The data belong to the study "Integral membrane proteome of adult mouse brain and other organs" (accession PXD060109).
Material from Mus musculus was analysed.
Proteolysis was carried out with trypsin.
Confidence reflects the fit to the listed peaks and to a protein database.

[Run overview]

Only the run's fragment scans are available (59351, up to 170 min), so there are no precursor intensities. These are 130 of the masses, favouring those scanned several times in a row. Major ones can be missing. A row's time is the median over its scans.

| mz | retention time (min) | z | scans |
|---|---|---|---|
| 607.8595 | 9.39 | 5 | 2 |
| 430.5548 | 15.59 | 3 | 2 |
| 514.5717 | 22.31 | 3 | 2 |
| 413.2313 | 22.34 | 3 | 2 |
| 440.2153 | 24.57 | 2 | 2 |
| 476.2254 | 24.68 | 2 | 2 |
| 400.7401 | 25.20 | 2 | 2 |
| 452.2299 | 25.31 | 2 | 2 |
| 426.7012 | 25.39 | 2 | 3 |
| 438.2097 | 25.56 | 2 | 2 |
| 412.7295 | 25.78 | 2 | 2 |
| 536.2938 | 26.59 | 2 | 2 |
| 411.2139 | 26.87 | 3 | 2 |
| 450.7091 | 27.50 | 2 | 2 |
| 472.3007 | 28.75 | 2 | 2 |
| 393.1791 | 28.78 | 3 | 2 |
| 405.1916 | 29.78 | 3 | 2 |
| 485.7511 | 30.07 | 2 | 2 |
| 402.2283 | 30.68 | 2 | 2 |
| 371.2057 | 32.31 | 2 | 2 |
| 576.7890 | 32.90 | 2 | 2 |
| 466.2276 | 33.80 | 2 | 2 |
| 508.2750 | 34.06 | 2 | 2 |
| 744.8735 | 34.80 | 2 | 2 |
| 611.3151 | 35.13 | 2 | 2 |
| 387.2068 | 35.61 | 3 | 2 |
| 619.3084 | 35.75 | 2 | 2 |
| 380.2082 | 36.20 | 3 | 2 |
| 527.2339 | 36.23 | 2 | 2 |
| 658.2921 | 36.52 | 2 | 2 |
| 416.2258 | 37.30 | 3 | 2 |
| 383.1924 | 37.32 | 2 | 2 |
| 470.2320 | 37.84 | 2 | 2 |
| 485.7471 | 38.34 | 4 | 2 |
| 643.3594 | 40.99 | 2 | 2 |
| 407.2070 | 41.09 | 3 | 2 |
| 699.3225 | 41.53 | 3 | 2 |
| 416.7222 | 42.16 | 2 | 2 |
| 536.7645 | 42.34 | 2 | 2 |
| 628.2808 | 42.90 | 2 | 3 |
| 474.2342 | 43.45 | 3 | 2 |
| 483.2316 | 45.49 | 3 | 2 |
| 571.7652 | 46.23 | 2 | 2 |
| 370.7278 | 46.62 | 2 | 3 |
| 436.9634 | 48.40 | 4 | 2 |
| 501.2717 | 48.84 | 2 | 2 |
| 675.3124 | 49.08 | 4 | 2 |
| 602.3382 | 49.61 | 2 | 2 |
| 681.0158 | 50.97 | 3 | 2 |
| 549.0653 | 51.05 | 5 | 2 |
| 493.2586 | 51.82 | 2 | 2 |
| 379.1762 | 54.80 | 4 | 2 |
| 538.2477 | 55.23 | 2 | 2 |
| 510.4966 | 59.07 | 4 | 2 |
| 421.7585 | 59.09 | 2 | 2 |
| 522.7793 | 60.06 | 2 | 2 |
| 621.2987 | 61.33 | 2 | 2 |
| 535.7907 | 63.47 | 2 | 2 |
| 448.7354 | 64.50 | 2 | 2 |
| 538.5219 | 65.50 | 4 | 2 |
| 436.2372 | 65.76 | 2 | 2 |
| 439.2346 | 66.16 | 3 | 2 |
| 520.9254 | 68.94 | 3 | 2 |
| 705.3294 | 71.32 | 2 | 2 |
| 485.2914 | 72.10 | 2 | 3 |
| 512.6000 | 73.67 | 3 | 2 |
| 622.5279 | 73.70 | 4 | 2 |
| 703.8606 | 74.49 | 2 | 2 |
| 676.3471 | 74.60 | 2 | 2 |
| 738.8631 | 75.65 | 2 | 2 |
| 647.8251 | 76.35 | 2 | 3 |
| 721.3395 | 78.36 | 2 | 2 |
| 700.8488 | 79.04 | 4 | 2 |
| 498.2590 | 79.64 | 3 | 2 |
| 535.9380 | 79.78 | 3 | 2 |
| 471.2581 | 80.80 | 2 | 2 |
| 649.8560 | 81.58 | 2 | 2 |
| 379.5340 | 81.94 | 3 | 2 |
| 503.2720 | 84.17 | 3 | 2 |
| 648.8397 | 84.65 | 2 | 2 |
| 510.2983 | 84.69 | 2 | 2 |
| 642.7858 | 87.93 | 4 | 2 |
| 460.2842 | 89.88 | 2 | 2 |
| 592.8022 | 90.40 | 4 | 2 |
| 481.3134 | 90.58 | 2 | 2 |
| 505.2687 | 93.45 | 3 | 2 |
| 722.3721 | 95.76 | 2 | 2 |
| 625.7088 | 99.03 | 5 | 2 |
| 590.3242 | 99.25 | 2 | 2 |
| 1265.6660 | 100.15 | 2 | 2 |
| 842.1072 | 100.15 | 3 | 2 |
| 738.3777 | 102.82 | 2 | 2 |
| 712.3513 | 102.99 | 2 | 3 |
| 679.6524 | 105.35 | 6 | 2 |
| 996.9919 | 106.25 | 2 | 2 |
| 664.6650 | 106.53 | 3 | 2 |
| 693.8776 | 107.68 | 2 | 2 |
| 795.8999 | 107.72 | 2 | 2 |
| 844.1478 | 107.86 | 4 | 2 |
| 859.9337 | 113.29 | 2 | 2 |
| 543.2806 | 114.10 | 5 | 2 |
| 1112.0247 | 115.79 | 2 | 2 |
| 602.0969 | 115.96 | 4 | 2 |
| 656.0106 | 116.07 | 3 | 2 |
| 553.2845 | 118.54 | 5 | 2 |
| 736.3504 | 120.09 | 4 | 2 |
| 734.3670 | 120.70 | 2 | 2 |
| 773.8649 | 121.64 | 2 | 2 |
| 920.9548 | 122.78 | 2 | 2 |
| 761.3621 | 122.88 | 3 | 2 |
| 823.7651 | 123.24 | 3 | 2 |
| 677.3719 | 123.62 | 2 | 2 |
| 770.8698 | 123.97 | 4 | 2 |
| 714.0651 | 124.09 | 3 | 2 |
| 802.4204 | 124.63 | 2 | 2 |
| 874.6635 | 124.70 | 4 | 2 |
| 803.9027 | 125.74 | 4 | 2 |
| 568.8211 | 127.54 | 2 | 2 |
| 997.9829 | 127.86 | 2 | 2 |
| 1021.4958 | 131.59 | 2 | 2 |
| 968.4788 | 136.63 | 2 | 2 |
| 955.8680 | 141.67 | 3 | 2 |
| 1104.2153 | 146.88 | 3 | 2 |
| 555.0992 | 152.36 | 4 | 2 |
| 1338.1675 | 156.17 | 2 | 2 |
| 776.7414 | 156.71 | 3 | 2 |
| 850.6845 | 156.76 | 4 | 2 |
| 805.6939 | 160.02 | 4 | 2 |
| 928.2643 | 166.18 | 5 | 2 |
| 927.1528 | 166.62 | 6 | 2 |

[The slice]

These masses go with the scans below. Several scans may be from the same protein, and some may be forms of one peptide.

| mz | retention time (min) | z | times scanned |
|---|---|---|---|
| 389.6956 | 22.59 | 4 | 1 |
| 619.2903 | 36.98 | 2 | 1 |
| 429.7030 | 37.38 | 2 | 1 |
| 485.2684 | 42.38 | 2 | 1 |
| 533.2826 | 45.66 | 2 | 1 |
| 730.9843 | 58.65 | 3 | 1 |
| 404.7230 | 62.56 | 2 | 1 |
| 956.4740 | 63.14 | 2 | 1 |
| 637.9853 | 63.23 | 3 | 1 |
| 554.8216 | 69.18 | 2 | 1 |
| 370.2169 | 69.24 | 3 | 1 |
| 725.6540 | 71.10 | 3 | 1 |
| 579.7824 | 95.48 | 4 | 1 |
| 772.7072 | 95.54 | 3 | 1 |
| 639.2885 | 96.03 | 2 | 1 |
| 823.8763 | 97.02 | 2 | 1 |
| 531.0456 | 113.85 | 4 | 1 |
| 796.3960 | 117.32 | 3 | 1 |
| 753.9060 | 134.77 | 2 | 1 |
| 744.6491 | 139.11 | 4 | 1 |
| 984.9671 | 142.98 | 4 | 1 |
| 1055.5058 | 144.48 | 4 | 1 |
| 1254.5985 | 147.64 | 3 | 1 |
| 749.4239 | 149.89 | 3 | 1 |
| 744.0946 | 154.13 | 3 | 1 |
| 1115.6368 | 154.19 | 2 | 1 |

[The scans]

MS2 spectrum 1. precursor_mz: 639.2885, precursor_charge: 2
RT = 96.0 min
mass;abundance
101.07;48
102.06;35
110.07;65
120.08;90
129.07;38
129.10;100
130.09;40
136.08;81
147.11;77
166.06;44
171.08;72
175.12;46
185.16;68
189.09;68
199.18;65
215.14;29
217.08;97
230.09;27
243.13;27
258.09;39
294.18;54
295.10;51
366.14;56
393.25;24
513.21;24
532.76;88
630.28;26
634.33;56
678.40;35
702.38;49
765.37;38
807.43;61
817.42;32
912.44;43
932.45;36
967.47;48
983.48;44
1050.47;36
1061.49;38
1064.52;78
Ranking: {"TDEDYNFVFK": 0.99}
Protein: Ras-related protein Rab-25 (Rab25, Q9WTL2)
Labelled peaks: 102.06 [E immonium], 120.08 [F immonium], 129.10 [y(1)-H2O], 130.09 [y(1)-NH3], 136.08 [Y immonium], 147.11 [y(1)], 189.09 [a(2)], 217.08 [b(2)], 294.18 [y(2)], 393.25 [y(3)], 630.28 [precursor-H2O^2], 817.42 [y(6)], 932.45 [y(7)], 1061.49 [y(8)]

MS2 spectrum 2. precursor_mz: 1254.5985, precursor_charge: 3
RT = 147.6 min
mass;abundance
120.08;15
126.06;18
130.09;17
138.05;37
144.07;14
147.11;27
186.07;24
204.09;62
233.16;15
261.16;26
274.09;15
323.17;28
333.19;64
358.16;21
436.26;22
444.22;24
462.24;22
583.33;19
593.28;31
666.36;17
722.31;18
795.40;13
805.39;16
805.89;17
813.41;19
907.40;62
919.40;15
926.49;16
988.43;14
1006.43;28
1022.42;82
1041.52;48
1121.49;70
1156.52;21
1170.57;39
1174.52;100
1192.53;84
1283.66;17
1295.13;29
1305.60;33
Ranking: {"FILGEEDDSPAPPQLFTELDELLAVDGQEMEWK": 0.90}
Protein: Electrogenic sodium bicarbonate cotransporter 1 (Slc4a4, O88343)
Labelled peaks: 120.08 [F immonium], 130.09 [y(1)-NH3], 147.11 [y(1)], 233.16 [a(2)], 261.16 [b(2)], 323.17 [int(PPQ)], 333.19 [y(2)], 358.16 [int(ELD)], 436.26 [int(PPQL)], 444.22 [y(3)-H2O], 462.24 [y(3)], 583.33 [int(PPQLF)], 593.28 [y(4)], 722.31 [y(5)], 907.40 [y(7)], 919.40 [b(8)], 988.43 [b(9)-H2O], 1006.43 [b(9)], 1022.42 [y(8)], 1121.49 [y(9)], 1156.52 [b(11)-H2O], 1174.52 [b(11)], 1192.53 [y(10)], 1305.60 [y(11)]

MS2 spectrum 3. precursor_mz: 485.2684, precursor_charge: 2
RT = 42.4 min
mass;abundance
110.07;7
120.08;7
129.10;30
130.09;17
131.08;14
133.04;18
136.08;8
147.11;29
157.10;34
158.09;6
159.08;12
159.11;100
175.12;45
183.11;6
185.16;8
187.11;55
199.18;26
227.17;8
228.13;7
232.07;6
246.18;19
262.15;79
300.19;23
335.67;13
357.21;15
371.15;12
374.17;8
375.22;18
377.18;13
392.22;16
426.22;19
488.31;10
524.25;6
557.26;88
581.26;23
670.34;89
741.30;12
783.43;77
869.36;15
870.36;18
Ranking: {"SVIIMNHR": 0.99}
Protein: Lysocardiolipin acyltransferase 1 (Lclat1, Q3UN02)
Labelled peaks: 110.07 [H immonium], 158.09 [y(1)-NH3], 159.11 [a(2)], 175.12 [y(1)], 187.11 [b(2)], 199.18 [int(II-CO)], 227.17 [int(II)], 300.19 [b(3)], 335.67 [y(5)^2], 392.22 [y(6)^2], 426.22 [y(3)], 557.26 [y(4)], 670.34 [y(5)], 783.43 [y(6)]

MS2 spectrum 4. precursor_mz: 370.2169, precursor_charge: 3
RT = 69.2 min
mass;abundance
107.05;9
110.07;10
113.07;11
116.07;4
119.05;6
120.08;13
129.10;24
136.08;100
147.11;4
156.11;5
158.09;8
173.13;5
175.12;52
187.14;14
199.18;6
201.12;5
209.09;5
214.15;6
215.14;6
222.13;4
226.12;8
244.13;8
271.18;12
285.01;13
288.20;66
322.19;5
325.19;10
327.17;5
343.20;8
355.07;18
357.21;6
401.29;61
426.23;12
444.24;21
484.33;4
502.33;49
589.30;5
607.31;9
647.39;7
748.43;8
Ranking: {"DKVTYTLLR": 0.99}
Protein: Electrogenic sodium bicarbonate cotransporter 1 (Slc4a4, O88343)
Labelled peaks: 136.08 [Y immonium], 158.09 [y(1)-NH3], 173.13 [int(VT-CO)], 175.12 [y(1)], 187.14 [int(TL-CO)], 201.12 [int(VT)], 215.14 [int(TL)], 226.12 [b(2)-H2O], 244.13 [b(2)], 271.18 [y(2)-NH3], 288.20 [y(2)], 325.19 [b(3)-H2O], 343.20 [b(3)], 401.29 [y(3)], 426.23 [b(4)-H2O], 444.24 [b(4)], 484.33 [y(4)-H2O], 502.33 [y(4)], 589.30 [b(5)-H2O], 607.31 [b(5)], 647.39 [y(5)-H2O], 748.43 [y(6)-H2O]

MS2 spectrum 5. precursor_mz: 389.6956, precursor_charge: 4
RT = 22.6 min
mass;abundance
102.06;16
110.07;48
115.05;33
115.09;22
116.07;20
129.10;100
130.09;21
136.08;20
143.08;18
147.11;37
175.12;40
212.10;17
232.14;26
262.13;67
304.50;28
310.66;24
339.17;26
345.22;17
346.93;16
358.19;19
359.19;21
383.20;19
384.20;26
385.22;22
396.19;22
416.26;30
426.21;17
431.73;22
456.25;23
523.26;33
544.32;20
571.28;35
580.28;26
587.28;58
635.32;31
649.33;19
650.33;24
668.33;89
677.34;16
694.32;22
Ranking: {"GGGPGPRDPPPGETHK": 0.90}
Protein: Ras-related protein R-Ras (Rras, P10833)
Labelled peaks: 102.06 [E immonium], 110.07 [H immonium], 115.05 [b(2)], 129.10 [y(1)-H2O], 130.09 [y(1)-NH3], 147.11 [y(1)], 212.10 [int(GGP)], 346.93 [y(13)^4], 383.20 [y(7)^2], 385.22 [y(3)], 396.19 [b(9)^2], 426.21 [int(GPRD)], 431.73 [y(8)^2], 523.26 [int(PGPRD)], 571.28 [y(5)], 635.32 [y(12)-H2O^2], 650.33 [y(6)-H2O], 668.33 [y(6)], 694.32 [b(8)]

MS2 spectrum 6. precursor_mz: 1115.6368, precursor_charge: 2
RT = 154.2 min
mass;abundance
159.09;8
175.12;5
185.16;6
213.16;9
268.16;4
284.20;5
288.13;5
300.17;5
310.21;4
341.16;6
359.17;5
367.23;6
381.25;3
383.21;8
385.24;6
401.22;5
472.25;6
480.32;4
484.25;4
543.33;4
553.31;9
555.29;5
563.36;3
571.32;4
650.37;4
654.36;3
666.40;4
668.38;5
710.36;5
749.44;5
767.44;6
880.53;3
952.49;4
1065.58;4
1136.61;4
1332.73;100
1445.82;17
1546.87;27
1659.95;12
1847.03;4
Ranking: {"LVATWLTLPVALLETMFGVR": 0.99}
Protein: Lysocardiolipin acyltransferase 1 (Lclat1, Q3UN02)
Labelled peaks: 159.09 [W immonium], 175.12 [y(1)], 185.16 [a(2)], 213.16 [b(2)], 268.16 [int(PVA)], 284.20 [b(3)], 288.13 [int(TW)], 300.17 [int(WL)], 310.21 [int(LPV)], 341.16 [int(ATW-H2O)], 359.17 [int(ATW)], 367.23 [b(4)-H2O], 381.25 [int(LPVA)], 383.21 [int(TWL-H2O)], 385.24 [b(4)], 401.22 [int(TWL)], 472.25 [int(ATWL)], 543.33 [a(5)], 553.31 [b(5)-H2O], 571.32 [b(5)], 666.40 [b(6)-H2O], 767.44 [b(7)-H2O], 880.53 [b(8)-H2O], 952.49 [y(8)], 1065.58 [y(9)], 1136.61 [y(10)], 1332.73 [y(12)], 1445.82 [y(13)], 1546.87 [y(14)], 1659.95 [y(15)]

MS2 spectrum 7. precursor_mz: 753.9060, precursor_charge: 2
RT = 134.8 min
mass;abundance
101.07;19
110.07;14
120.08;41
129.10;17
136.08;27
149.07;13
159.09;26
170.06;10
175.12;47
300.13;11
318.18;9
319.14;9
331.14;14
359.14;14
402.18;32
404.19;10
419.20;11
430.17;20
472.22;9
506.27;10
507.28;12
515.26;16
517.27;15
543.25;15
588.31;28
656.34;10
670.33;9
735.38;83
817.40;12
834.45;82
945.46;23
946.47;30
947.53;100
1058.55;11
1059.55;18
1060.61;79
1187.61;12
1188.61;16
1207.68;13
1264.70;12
Ranking: {"AGNGFLLVFAINDR": 0.99}
Protein: Ras-related protein R-Ras (Rras, P10833)
Labelled peaks: 101.07 [a(2)], 120.08 [F immonium], 175.12 [y(1)], 300.13 [b(4)], 318.18 [int(GFL)], 319.14 [int(NGF)], 404.19 [y(3)], 430.17 [b(5)-NH3], 517.27 [y(4)], 543.25 [b(6)-NH3], 588.31 [y(5)], 656.34 [b(7)-NH3], 735.38 [y(6)], 834.45 [y(7)], 947.53 [y(8)], 1060.61 [y(9)], 1207.68 [y(10)], 1264.70 [y(11)]

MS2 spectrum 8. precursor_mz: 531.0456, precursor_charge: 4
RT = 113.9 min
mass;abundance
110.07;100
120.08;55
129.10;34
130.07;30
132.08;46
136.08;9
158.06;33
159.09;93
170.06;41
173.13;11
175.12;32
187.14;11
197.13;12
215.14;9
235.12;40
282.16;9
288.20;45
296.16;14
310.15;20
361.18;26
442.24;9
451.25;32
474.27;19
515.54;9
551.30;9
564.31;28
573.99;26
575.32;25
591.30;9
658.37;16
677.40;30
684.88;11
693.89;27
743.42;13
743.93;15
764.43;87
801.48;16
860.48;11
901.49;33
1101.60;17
Ranking: {"WSKPHVATLSLHSLFELR": 0.99}
Protein: Electrogenic sodium bicarbonate cotransporter 1 (Slc4a4, O88343)
Labelled peaks: 110.07 [H immonium], 120.08 [F immonium], 159.09 [W immonium], 175.12 [y(1)], 187.14 [int(TL-CO)], 197.13 [int(TL-H2O)], 215.14 [int(TL)], 235.12 [int(PH)], 288.20 [y(2)], 310.15 [b(5)-NH3^2], 442.24 [y(7)-H2O^2], 451.25 [y(7)^2], 551.30 [y(9)^2], 564.31 [y(4)], 573.99 [y(15)^3], 658.37 [y(11)^2], 677.40 [y(5)], 684.88 [y(12)-H2O^2], 693.89 [y(12)^2], 743.42 [y(13)^2], 743.93 [y(13)^2 13C], 764.43 [y(6)], 860.48 [y(15)^2], 901.49 [y(7)], 1101.60 [y(9)]

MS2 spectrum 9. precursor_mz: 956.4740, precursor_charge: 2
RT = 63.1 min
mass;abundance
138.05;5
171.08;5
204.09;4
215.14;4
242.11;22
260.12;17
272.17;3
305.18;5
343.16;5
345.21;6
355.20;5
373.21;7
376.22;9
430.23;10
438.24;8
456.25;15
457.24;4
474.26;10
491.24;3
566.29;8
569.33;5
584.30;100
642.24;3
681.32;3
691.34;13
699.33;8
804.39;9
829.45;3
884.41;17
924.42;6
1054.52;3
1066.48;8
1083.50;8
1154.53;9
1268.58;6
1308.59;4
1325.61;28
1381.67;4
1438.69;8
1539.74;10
Ranking: {"TSAITLGNAQAGQDPGPGEK": 0.99}
Protein: Ras-related protein Rab-25 (Rab25, Q9WTL2)
Labelled peaks: 171.08 [b(2)-H2O], 215.14 [int(IT)], 242.11 [b(3)-H2O], 260.12 [b(3)], 345.21 [a(4)], 355.20 [b(4)-H2O], 373.21 [b(4)], 430.23 [y(4)], 456.25 [b(5)-H2O], 474.26 [b(5)], 566.29 [y(6)-H2O], 569.33 [b(6)-H2O], 584.30 [y(6)], 681.32 [y(7)-H2O], 699.33 [y(7)], 829.45 [b(9)], 884.41 [y(9)], 1066.48 [y(11)-NH3], 1083.50 [y(11)], 1154.53 [y(12)], 1268.58 [y(13)], 1308.59 [y(14)-NH3], 1325.61 [y(14)], 1438.69 [y(15)], 1539.74 [y(16)]

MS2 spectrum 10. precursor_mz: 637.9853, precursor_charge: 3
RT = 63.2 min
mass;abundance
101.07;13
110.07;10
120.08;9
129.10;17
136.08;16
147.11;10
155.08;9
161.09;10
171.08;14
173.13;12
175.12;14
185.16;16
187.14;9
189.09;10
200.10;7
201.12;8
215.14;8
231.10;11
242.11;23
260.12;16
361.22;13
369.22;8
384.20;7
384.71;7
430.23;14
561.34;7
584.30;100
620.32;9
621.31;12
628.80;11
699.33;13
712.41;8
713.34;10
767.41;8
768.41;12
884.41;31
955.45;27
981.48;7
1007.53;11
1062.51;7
Same neutral mass as scan 9, at another charge and at about the same time. Recurring here: scan 9's b(3), y(4), y(6), y(7) and y(9).
Ranking: {"TSAITLGNAQAGQDPGPGEK": 0.90}
Protein: Ras-related protein Rab-25 (Rab25, Q9WTL2)
Labelled peaks: 101.07 [Q immonium], 129.10 [y(1)-H2O], 147.11 [y(1)], 155.08 [int(PG)], 161.09 [a(2)], 171.08 [b(2)-H2O], 187.14 [int(IT-CO)], 189.09 [b(2)], 200.10 [int(AQ)], 215.14 [int(IT)], 242.11 [b(3)-H2O], 260.12 [b(3)], 430.23 [y(4)], 584.30 [y(6)], 699.33 [y(7)], 884.41 [y(9)], 955.45 [y(10)]

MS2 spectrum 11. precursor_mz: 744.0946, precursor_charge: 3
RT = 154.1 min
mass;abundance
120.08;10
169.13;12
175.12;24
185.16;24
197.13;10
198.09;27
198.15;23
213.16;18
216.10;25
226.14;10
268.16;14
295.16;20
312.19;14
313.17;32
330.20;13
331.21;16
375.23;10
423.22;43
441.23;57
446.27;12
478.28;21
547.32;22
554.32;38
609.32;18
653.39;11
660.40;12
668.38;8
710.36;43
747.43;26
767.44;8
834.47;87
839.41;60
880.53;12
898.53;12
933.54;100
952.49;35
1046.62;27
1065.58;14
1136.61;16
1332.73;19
The same neutral mass as scan 6, at another charge and at about the same time. The peaks in common include that scan's b(2), y(1), y(8), y(9), y(10) and y(12).
Ranking: {"LVATWLTLPVALLETMFGVR": 0.99}
Protein: Lysocardiolipin acyltransferase 1 (Lclat1, Q3UN02)
Labelled peaks: 120.08 [F immonium], 175.12 [y(1)], 185.16 [a(2)], 213.16 [b(2)], 268.16 [int(PVA)], 312.19 [int(TLP)], 331.21 [y(3)], 478.28 [y(4)], 609.32 [y(5)], 710.36 [y(6)], 767.44 [b(7)-H2O], 839.41 [y(7)], 880.53 [b(8)-H2O], 898.53 [b(8)], 952.49 [y(8)], 1065.58 [y(9)], 1136.61 [y(10)], 1332.73 [y(12)]

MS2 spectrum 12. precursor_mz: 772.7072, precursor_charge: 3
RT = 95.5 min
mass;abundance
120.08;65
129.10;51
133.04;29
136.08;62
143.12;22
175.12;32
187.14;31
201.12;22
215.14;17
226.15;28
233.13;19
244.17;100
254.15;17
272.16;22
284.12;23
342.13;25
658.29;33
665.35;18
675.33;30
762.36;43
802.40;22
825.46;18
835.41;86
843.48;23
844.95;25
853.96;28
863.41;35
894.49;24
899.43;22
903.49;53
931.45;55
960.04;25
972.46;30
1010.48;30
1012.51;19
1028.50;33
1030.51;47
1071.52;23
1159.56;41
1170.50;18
Ranking: {"YPADSLPTSKEDLQLWC[+57.0215]HR": 0.90}
Protein: Lysocardiolipin acyltransferase 1 (Lclat1, Q3UN02)
Labelled peaks: 133.04 [C(cam) immonium], 136.08 [Y immonium], 175.12 [y(1)], 233.13 [a(2)], 284.12 [int(PAD)], 658.29 [y(4)], 835.41 [y(13)^2], 899.43 [y(6)], 1012.51 [y(7)], 1028.50 [y(17)^2]
Probably mixed in: ENFKKPVPPKPEDLSVIC[+57.0215]FTSGTTGDPK, 4+, precursor 772.90. Ions: 244.17 [y(2)], 675.33 [y(7)], 762.36 [y(8)], 843.48 [b(7)], 863.41 [y(9)], 1010.48 [y(10)], 1170.50 [y(11)]

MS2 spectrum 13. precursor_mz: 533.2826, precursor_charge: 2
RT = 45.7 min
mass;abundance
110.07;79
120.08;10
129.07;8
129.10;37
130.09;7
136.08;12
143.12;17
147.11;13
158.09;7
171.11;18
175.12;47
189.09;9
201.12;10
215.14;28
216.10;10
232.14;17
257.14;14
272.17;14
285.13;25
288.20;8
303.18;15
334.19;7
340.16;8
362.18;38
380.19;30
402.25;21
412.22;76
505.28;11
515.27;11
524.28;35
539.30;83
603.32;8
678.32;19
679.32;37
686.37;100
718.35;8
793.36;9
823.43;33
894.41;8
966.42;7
Ranking: {"EIHFHVQR": 0.99}
Protein: Lysocardiolipin acyltransferase 1 (Lclat1, Q3UN02)
Labelled peaks: 110.07 [H immonium], 120.08 [F immonium], 158.09 [y(1)-NH3], 175.12 [y(1)], 215.14 [a(2)], 257.14 [int(HF-CO)], 285.13 [int(HF)], 303.18 [y(2)], 362.18 [b(3)-H2O], 380.19 [b(3)], 402.25 [y(3)], 412.22 [y(6)^2], 524.28 [precursor-H2O^2], 539.30 [y(4)], 686.37 [y(5)], 823.43 [y(6)]

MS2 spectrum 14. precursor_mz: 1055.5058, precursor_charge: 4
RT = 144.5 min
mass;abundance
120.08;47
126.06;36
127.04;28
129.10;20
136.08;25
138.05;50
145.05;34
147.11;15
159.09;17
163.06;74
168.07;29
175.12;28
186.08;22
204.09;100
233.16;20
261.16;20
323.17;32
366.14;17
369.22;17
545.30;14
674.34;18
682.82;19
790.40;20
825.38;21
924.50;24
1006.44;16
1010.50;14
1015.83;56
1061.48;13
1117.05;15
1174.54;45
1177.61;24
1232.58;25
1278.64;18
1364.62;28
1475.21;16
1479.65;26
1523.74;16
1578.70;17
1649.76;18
Compared with scan 2, this peptide measures about 457.22 Da heavier. Recurring here: that scan's b(2), b(9) and b(11). Moved by the same mass: that scan's y(7) to 1364.62 (y(11) here), y(8) to 1479.65 (y(12) here), y(9) to 1578.70 (y(13) here), y(10) to 1649.76 (y(14) here).
Ranking: {"FILGEEDDSPAPPQLFTELDELLAVDGQEMEWKETAR": 0.90}
Protein: Electrogenic sodium bicarbonate cotransporter 1 (Slc4a4, O88343)
Labelled peaks: 120.08 [F immonium], 159.09 [W immonium], 175.12 [y(1)], 233.16 [a(2)], 261.16 [b(2)], 323.17 [int(PPQ)], 682.82 [y(11)^2], 825.38 [y(14)^2], 1006.44 [b(9)], 1015.83 [y(26)^3], 1117.05 [y(19)^2], 1174.54 [b(11)], 1364.62 [y(11)], 1479.65 [y(12)], 1578.70 [y(13)], 1649.76 [y(14)]

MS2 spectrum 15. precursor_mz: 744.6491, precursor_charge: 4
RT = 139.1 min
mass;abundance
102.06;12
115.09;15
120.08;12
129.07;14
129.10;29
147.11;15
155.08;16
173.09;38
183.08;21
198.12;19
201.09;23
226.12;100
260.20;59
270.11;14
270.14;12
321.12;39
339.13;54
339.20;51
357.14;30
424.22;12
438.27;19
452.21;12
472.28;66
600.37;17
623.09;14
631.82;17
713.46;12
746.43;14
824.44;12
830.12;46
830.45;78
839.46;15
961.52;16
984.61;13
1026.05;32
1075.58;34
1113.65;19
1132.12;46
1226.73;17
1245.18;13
Ranking: {"EASSLPQLVEMIADHQIETGLLKPDLK": 0.99}
Protein: Electrogenic sodium bicarbonate cotransporter 1 (Slc4a4, O88343)
Labelled peaks: 102.06 [a(1)], 129.10 [y(1)-H2O], 147.11 [y(1)], 173.09 [a(2)], 183.08 [b(2)-H2O], 198.12 [int(PQ-CO)], 201.09 [b(2)], 226.12 [int(PQ)], 260.20 [y(2)], 270.11 [b(3)-H2O], 339.20 [int(LPQ)], 357.14 [b(4)-H2O], 438.27 [int(PQLV)], 472.28 [y(4)], 600.37 [y(5)], 713.46 [y(6)], 746.43 [y(13)^2], 830.12 [y(22)^3], 830.45 [y(15)-H2O^2], 839.46 [y(15)^2], 961.52 [y(17)^2], 984.61 [y(9)], 1026.05 [y(18)^2], 1075.58 [y(19)^2], 1113.65 [y(10)], 1132.12 [y(20)^2], 1226.73 [y(11)]

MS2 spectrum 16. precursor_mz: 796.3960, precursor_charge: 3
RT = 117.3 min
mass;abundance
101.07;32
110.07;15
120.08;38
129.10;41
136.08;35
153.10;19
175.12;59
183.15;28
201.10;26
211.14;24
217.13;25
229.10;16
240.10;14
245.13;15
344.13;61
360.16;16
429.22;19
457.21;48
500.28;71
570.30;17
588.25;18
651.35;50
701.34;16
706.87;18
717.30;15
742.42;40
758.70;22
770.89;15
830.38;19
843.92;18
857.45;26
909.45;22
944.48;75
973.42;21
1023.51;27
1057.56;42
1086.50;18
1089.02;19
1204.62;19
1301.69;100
Ranking: {"IPMDIMEQQPFLSDNKPLDR": 0.99}
Protein: Electrogenic sodium bicarbonate cotransporter 1 (Slc4a4, O88343)
Labelled peaks: 101.07 [Q immonium], 120.08 [F immonium], 175.12 [y(1)], 183.15 [a(2)], 201.10 [int(PM-CO)], 211.14 [b(2)], 217.13 [int(PF-CO)], 229.10 [int(PM)], 245.13 [int(PF)], 344.13 [int(PMD)], 360.16 [int(MDI)], 429.22 [a(4)], 457.21 [b(4)], 500.28 [y(4)], 570.30 [b(5)], 588.25 [int(PMDIM)], 651.35 [y(11)^2], 701.34 [b(6)], 706.87 [y(12)-NH3^2], 717.30 [int(PMDIME)], 742.42 [y(6)], 758.70 [y(19)^3], 770.89 [y(13)-NH3^2], 830.38 [b(7)], 843.92 [y(14)^2], 857.45 [y(7)], 909.45 [y(15)^2], 944.48 [y(8)], 1023.51 [y(17)^2], 1057.56 [y(9)], 1086.50 [b(9)], 1089.02 [y(18)^2], 1204.62 [y(10)], 1301.69 [y(11)]

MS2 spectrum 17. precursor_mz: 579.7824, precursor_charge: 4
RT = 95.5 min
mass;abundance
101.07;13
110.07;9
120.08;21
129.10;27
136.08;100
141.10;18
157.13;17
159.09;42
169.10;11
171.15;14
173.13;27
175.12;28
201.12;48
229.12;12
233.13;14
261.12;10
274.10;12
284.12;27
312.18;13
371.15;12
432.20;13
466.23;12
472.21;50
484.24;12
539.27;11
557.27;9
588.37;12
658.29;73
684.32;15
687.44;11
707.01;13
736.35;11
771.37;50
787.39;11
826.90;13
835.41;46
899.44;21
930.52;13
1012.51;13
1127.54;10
Same neutral mass as scan 12, in a different charge state and at about the same time. The peaks in common include scan 12's y(1), y(4), y(6), y(7) and y(13)^2.
Ranking: {"YPADSLPTSKEDLQLWC[+57.0215]HR": 0.99}
Protein: Lysocardiolipin acyltransferase 1 (Lclat1, Q3UN02)
Labelled peaks: 101.07 [Q immonium], 110.07 [H immonium], 136.08 [Y immonium], 141.10 [int(PA-CO)], 159.09 [W immonium], 169.10 [int(PA)], 173.13 [int(SL-CO)], 175.12 [y(1)], 201.12 [int(SL)], 229.12 [int(DL)], 233.13 [a(2)], 261.12 [b(2)], 274.10 [int(ADS)], 284.12 [int(PAD)], 312.18 [y(2)], 371.15 [int(PADS)], 472.21 [y(3)], 484.24 [int(PADSL)], 557.27 [y(13)^3], 658.29 [y(4)], 684.32 [y(10)-NH3^2], 736.35 [y(11)^2], 771.37 [y(5)], 826.90 [y(13)-NH3^2], 835.41 [y(13)^2], 899.44 [y(6)], 1012.51 [y(7)], 1127.54 [y(8)]

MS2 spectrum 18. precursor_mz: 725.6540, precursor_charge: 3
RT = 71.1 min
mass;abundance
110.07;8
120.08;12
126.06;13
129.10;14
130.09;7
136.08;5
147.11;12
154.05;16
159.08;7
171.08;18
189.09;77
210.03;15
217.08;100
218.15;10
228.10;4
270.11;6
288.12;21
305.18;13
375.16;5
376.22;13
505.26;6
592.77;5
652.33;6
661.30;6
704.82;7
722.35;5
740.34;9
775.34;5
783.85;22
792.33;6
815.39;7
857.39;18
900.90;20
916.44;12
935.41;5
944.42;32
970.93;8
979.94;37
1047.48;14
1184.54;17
Ranking: {"SEASSFSASHHMTYFEASAK": 0.99}
Protein: Ras-related protein R-Ras (Rras, P10833)
Labelled peaks: 110.07 [H immonium], 120.08 [F immonium], 129.10 [y(1)-H2O], 130.09 [y(1)-NH3], 136.08 [Y immonium], 147.11 [y(1)], 159.08 [int(AS)], 189.09 [a(2)], 217.08 [b(2)], 218.15 [y(2)], 270.11 [b(3)-H2O], 288.12 [b(3)], 305.18 [y(3)], 376.22 [y(4)], 505.26 [y(5)], 592.77 [y(10)^2], 652.33 [y(6)], 661.30 [y(11)^2], 704.82 [y(12)^2], 740.34 [y(13)^2], 775.34 [y(14)-NH3^2], 783.85 [y(14)^2], 815.39 [y(7)], 857.39 [y(15)^2], 900.90 [y(16)^2], 916.44 [y(8)], 935.41 [y(17)-H2O^2], 944.42 [y(17)^2], 970.93 [y(18)-H2O^2], 979.94 [y(18)^2], 1047.48 [y(9)], 1184.54 [y(10)]

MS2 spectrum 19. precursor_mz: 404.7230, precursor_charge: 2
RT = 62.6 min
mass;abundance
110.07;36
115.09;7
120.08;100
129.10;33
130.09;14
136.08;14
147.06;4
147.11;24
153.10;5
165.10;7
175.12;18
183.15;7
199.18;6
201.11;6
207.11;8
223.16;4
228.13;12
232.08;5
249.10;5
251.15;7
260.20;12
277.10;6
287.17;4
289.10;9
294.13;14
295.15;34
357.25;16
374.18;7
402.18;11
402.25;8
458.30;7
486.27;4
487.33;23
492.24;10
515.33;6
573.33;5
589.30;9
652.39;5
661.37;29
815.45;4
Ranking: {"FC[+71.0371]GGLIK": 0.90}
Protein: Electrogenic sodium bicarbonate cotransporter 1 (Slc4a4, O88343)
Labelled peaks: 120.08 [F immonium], 129.10 [y(1)-H2O], 130.09 [y(1)-NH3], 147.11 [y(1)], 228.13 [int(GGL)], 260.20 [y(2)], 289.10 [int(C[+71.0371]GG)], 294.13 [a(2)], 402.18 [int(C[+71.0371]GGL)], 487.33 [y(5)], 661.37 [y(6)]

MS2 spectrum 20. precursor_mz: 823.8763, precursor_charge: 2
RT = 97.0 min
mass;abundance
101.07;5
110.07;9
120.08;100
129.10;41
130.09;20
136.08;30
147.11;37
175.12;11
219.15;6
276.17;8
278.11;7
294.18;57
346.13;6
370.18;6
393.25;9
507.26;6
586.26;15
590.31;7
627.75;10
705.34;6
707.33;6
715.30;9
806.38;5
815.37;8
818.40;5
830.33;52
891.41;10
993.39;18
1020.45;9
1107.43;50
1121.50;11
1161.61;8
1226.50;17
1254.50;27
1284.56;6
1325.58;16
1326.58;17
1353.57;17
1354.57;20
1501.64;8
Against scan 1, the neutral mass is about 369.18 Da heavier. Shared peaks include scan 1's y(1), y(2) and y(3). Shifted by that mass: scan 1's b(2) to 586.26 (b(5) here).
Ranking: {"[+42.0106]-GNRTDEDYNFVFK": 0.99}
Protein: Ras-related protein Rab-25 (Rab25, Q9WTL2)
Labelled peaks: 120.08 [F immonium], 129.10 [y(1)-H2O], 130.09 [y(1)-NH3], 136.08 [Y immonium], 147.11 [y(1)], 276.17 [y(2)-H2O], 278.11 [int(YN)], 294.18 [y(2)], 370.18 [b(3)], 393.25 [y(3)], 586.26 [b(5)], 627.75 [b(10)^2], 715.30 [b(6)], 815.37 [precursor-NH3^2], 830.33 [b(7)], 993.39 [b(8)], 1107.43 [b(9)], 1226.50 [a(10)], 1254.50 [b(10)], 1325.58 [a(11)], 1326.58 [a(11) 13C], 1353.57 [b(11)], 1354.57 [b(11) 13C]

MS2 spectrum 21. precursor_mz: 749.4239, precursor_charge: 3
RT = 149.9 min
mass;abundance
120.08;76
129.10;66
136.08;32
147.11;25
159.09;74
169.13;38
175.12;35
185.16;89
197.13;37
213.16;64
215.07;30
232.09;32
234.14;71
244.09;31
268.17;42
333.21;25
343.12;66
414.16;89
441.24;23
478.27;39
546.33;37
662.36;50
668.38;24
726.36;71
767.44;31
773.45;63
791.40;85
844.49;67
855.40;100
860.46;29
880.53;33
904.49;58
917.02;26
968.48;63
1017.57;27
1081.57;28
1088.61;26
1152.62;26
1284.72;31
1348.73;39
Compared with scan 11, the neutral mass is about 15.99 Da heavier. The peaks in common include scan 11's b(2), y(1) and y(4). Moved by the same mass: that scan's y(6) to 726.36, y(7) to 855.40, y(8) to 968.48, y(9) to 1081.57, y(10) to 1152.62.
Ranking: {"LVATWLTLPVALLETM[+15.9949]FGVR": 0.90}
Protein: Lysocardiolipin acyltransferase 1 (Lclat1, Q3UN02)
Labelled peaks: 120.08 [F immonium], 159.09 [W immonium], 169.13 [int(PV-CO)], 175.12 [y(1)], 185.16 [a(2)], 197.13 [int(PV)], 213.16 [b(2)], 268.17 [int(PVA)], 478.27 [y(4)], 662.36 [y(6)-CH4SO], 726.36 [y(6)], 767.44 [b(7)-H2O], 791.40 [y(7)-CH4SO], 855.40 [y(7)], 880.53 [b(8)-H2O], 904.49 [y(8)-CH4SO], 968.48 [y(8)], 1017.57 [y(18)^2], 1081.57 [y(9)], 1088.61 [y(10)-CH4SO], 1152.62 [y(10)], 1284.72 [y(12)-CH4SO], 1348.73 [y(12)]

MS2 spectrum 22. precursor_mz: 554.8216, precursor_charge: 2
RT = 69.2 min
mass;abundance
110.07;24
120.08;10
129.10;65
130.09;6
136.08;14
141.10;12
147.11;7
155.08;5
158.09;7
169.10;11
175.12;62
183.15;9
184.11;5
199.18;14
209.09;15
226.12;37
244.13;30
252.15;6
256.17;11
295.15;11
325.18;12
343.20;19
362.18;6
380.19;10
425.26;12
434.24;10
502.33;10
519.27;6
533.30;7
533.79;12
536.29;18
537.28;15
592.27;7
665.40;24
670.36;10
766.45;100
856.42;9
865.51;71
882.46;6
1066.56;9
The same neutral mass as scan 4, at another charge and at about the same time. Shared peaks include that scan's b(2), b(3), y(1) and y(4).
Ranking: {"DKVTYTLLR": 0.99}
Protein: Electrogenic sodium bicarbonate cotransporter 1 (Slc4a4, O88343)
Labelled peaks: 136.08 [Y immonium], 158.09 [y(1)-NH3], 175.12 [y(1)], 226.12 [b(2)-H2O], 244.13 [b(2)], 295.15 [b(5)-H2O^2], 325.18 [b(3)-H2O], 343.20 [b(3)], 502.33 [y(4)], 665.40 [y(5)], 766.45 [y(6)], 865.51 [y(7)]
Probably mixed in: IPAEANPLADHVSATR, 3+, precursor 554.63. Ions: 533.30 [y(5)], 670.36 [y(6)], 856.42 [y(8)], 1066.56 [y(10)]

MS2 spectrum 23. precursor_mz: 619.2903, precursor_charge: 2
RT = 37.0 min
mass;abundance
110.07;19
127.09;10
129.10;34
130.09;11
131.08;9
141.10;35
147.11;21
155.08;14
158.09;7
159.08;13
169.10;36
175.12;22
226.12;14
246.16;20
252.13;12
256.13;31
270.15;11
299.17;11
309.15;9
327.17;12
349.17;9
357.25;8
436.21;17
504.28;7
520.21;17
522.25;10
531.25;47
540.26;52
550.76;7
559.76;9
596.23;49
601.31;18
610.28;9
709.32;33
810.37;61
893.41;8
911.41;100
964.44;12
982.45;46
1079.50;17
Ranking: unknown

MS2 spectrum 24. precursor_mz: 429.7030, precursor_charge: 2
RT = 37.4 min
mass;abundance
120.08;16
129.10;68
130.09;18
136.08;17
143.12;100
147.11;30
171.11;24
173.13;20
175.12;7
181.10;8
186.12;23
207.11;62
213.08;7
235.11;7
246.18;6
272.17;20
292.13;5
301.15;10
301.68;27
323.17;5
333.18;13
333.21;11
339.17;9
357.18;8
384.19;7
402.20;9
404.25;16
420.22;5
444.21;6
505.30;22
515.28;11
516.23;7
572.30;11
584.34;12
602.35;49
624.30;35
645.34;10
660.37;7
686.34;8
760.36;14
Ranking: {"SFYQGEK": 0.90}
Protein: Lysocardiolipin acyltransferase 1 (Lclat1, Q3UN02)
Labelled peaks: 120.08 [F immonium], 129.10 [y(1)-H2O], 130.09 [y(1)-NH3], 136.08 [Y immonium], 147.11 [y(1)], 207.11 [a(2)], 235.11 [b(2)], 333.18 [y(3)], 444.21 [y(4)-NH3], 624.30 [y(5)]
Probably mixed in: GLGKDTNPTASVK, 3+, precursor 429.90. Ions: 171.11 [b(2)], 246.18 [y(2)], 333.21 [y(3)], 404.25 [y(4)], 505.30 [y(5)], 572.30 [b(6)], 602.35 [y(6)], 686.34 [b(7)]

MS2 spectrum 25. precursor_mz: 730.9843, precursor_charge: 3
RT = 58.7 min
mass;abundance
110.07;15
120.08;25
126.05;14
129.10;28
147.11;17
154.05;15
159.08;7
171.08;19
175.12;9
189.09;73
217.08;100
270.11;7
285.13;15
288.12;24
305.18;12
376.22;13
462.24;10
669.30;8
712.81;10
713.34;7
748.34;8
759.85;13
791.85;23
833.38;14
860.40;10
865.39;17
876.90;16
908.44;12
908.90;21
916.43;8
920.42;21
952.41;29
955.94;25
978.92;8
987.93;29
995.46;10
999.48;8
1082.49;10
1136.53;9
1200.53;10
Against scan 18, this peptide measures about 15.99 Da heavier. Recurring here: that scan's b(2), b(3), y(1), y(3) and y(4). Moved by the same mass, divided by the ion's charge: that scan's y(10) to 1200.53, y(11)^2 to 669.30, y(12)^2 to 712.81, y(13)^2 to 748.34, y(14)^2 to 791.85.
Ranking: {"SEASSFSASHHM[+15.9949]TYFEASAK": 0.99}
Protein: Ras-related protein R-Ras (Rras, P10833)
Labelled peaks: 110.07 [H immonium], 120.08 [F immonium], 129.10 [y(1)-H2O], 147.11 [y(1)], 159.08 [int(AS)], 189.09 [a(2)], 217.08 [b(2)], 270.11 [b(3)-H2O], 288.12 [b(3)], 305.18 [y(3)], 376.22 [y(4)], 669.30 [y(11)^2], 712.81 [y(12)^2], 748.34 [y(13)^2], 759.85 [y(14)-CH4SO^2], 791.85 [y(14)^2], 833.38 [y(15)-CH4SO^2], 865.39 [y(15)^2], 876.90 [y(16)-CH4SO^2], 908.90 [y(16)^2], 920.42 [y(17)-CH4SO^2], 952.41 [y(17)^2], 955.94 [y(18)-CH4SO^2], 978.92 [y(18)-H2O^2], 987.93 [y(18)^2], 999.48 [y(9)-CH4SO], 1136.53 [y(10)-CH4SO], 1200.53 [y(10)]

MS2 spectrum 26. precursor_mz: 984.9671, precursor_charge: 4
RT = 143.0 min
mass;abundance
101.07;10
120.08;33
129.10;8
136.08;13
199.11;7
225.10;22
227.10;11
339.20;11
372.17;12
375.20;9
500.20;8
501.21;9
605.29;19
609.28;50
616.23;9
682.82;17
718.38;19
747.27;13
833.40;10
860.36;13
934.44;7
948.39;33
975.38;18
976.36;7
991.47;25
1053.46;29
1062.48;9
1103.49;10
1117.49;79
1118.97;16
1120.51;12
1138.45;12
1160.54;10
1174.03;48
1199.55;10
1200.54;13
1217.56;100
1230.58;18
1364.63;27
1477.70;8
Ranking: {"SHFEDMIDYFC[+57.0215]AIHEPLQLLIFPEGTDLTENNK": 0.99}
Protein: Lysocardiolipin acyltransferase 1 (Lclat1, Q3UN02)
Labelled peaks: 101.07 [Q immonium], 120.08 [F immonium], 129.10 [y(1)-H2O], 136.08 [Y immonium], 199.11 [int(EP-CO)], 225.10 [b(2)], 227.10 [int(EP)], 339.20 [int(PLQ)], 372.17 [b(3)], 375.20 [y(3)], 500.20 [int(PEGTD)], 501.21 [b(4)], 605.29 [y(5)], 609.28 [y(11)^2], 616.23 [b(5)], 682.82 [y(12)^2], 718.38 [y(6)], 747.27 [b(6)], 833.40 [y(7)], 860.36 [b(7)], 934.44 [y(8)], 948.39 [b(15)^2], 975.38 [b(8)], 991.47 [y(9)], 1053.46 [b(17)^2], 1103.49 [y(10)-NH3], 1117.49 [b(18)^2], 1120.51 [y(10)], 1138.45 [b(9)], 1174.03 [b(19)^2], 1199.55 [y(11)-H2O], 1200.54 [y(11)-NH3], 1217.56 [y(11)], 1230.58 [b(20)^2], 1364.63 [y(12)], 1477.70 [y(13)]

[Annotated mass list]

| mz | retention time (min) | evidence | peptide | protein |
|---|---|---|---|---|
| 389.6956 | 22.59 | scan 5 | GGGPGPRDPPPGETHK | Rras |
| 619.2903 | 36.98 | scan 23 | unknown | - |
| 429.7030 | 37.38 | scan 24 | SFYQGEK | Lclat1 |
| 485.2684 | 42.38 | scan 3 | SVIIMNHR | Lclat1 |
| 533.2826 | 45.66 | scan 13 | EIHFHVQR | Lclat1 |
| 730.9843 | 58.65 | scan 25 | SEASSFSASHHM[+15.9949]TYFEASAK | Rras |
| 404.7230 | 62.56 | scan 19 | FC[+71.0371]GGLIK | Slc4a4 |
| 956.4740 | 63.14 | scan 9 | TSAITLGNAQAGQDPGPGEK | Rab25 |
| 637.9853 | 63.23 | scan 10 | TSAITLGNAQAGQDPGPGEK | Rab25 |
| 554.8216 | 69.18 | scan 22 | DKVTYTLLR | Slc4a4 |
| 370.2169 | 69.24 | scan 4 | DKVTYTLLR | Slc4a4 |
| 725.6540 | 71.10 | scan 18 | SEASSFSASHHMTYFEASAK | Rras |
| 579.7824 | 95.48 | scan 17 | YPADSLPTSKEDLQLWC[+57.0215]HR | Lclat1 |
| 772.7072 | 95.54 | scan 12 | YPADSLPTSKEDLQLWC[+57.0215]HR | Lclat1 |
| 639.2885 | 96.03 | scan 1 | TDEDYNFVFK | Rab25 |
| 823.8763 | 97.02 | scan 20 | [+42.0106]-GNRTDEDYNFVFK | Rab25 |
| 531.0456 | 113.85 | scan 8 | WSKPHVATLSLHSLFELR | Slc4a4 |
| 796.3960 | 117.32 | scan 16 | IPMDIMEQQPFLSDNKPLDR | Slc4a4 |
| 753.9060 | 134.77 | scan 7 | AGNGFLLVFAINDR | Rras |
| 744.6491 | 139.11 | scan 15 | EASSLPQLVEMIADHQIETGLLKPDLK | Slc4a4 |
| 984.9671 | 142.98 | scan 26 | SHFEDMIDYFC[+57.0215]AIHEPLQLLIFPEGTDLTENNK | Lclat1 |
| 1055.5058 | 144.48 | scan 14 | FILGEEDDSPAPPQLFTELDELLAVDGQEMEWKETAR | Slc4a4 |
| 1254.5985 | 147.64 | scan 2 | FILGEEDDSPAPPQLFTELDELLAVDGQEMEWK | Slc4a4 |
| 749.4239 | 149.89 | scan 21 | LVATWLTLPVALLETM[+15.9949]FGVR | Lclat1 |
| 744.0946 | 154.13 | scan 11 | LVATWLTLPVALLETMFGVR | Lclat1 |
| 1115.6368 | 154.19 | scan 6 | LVATWLTLPVALLETMFGVR | Lclat1 |

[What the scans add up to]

- Scans 1, 9, 10 and 20: 3 peptides of Ras-related protein Rab-25 (Rab25, Q9WTL2). These scans cover residues 2-14 and 187-206 of its 213 residues.
- Scans 2, 4, 8, 14, 15, 16, 19 and 22: 7 peptides of Electrogenic sodium bicarbonate cotransporter 1 (Slc4a4, O88343). These scans cover residues 94-130, 145-162, 175-210, 442-448 and 1047-1066 of its 1079 residues.
- Scans 3, 6, 11, 12, 13, 17, 21, 24 and 26: 6 peptides of Lysocardiolipin acyltransferase 1 (Lclat1, Q3UN02). These scans cover residues 46-65, 79-86, 142-174, 242-268 and 279-285 of its 376 residues.
- Scans 5, 7, 18 and 25: 3 peptides of Ras-related protein R-Ras (Rras, P10833). These scans cover residues 16-31, 100-113 and 155-174 of its 218 residues.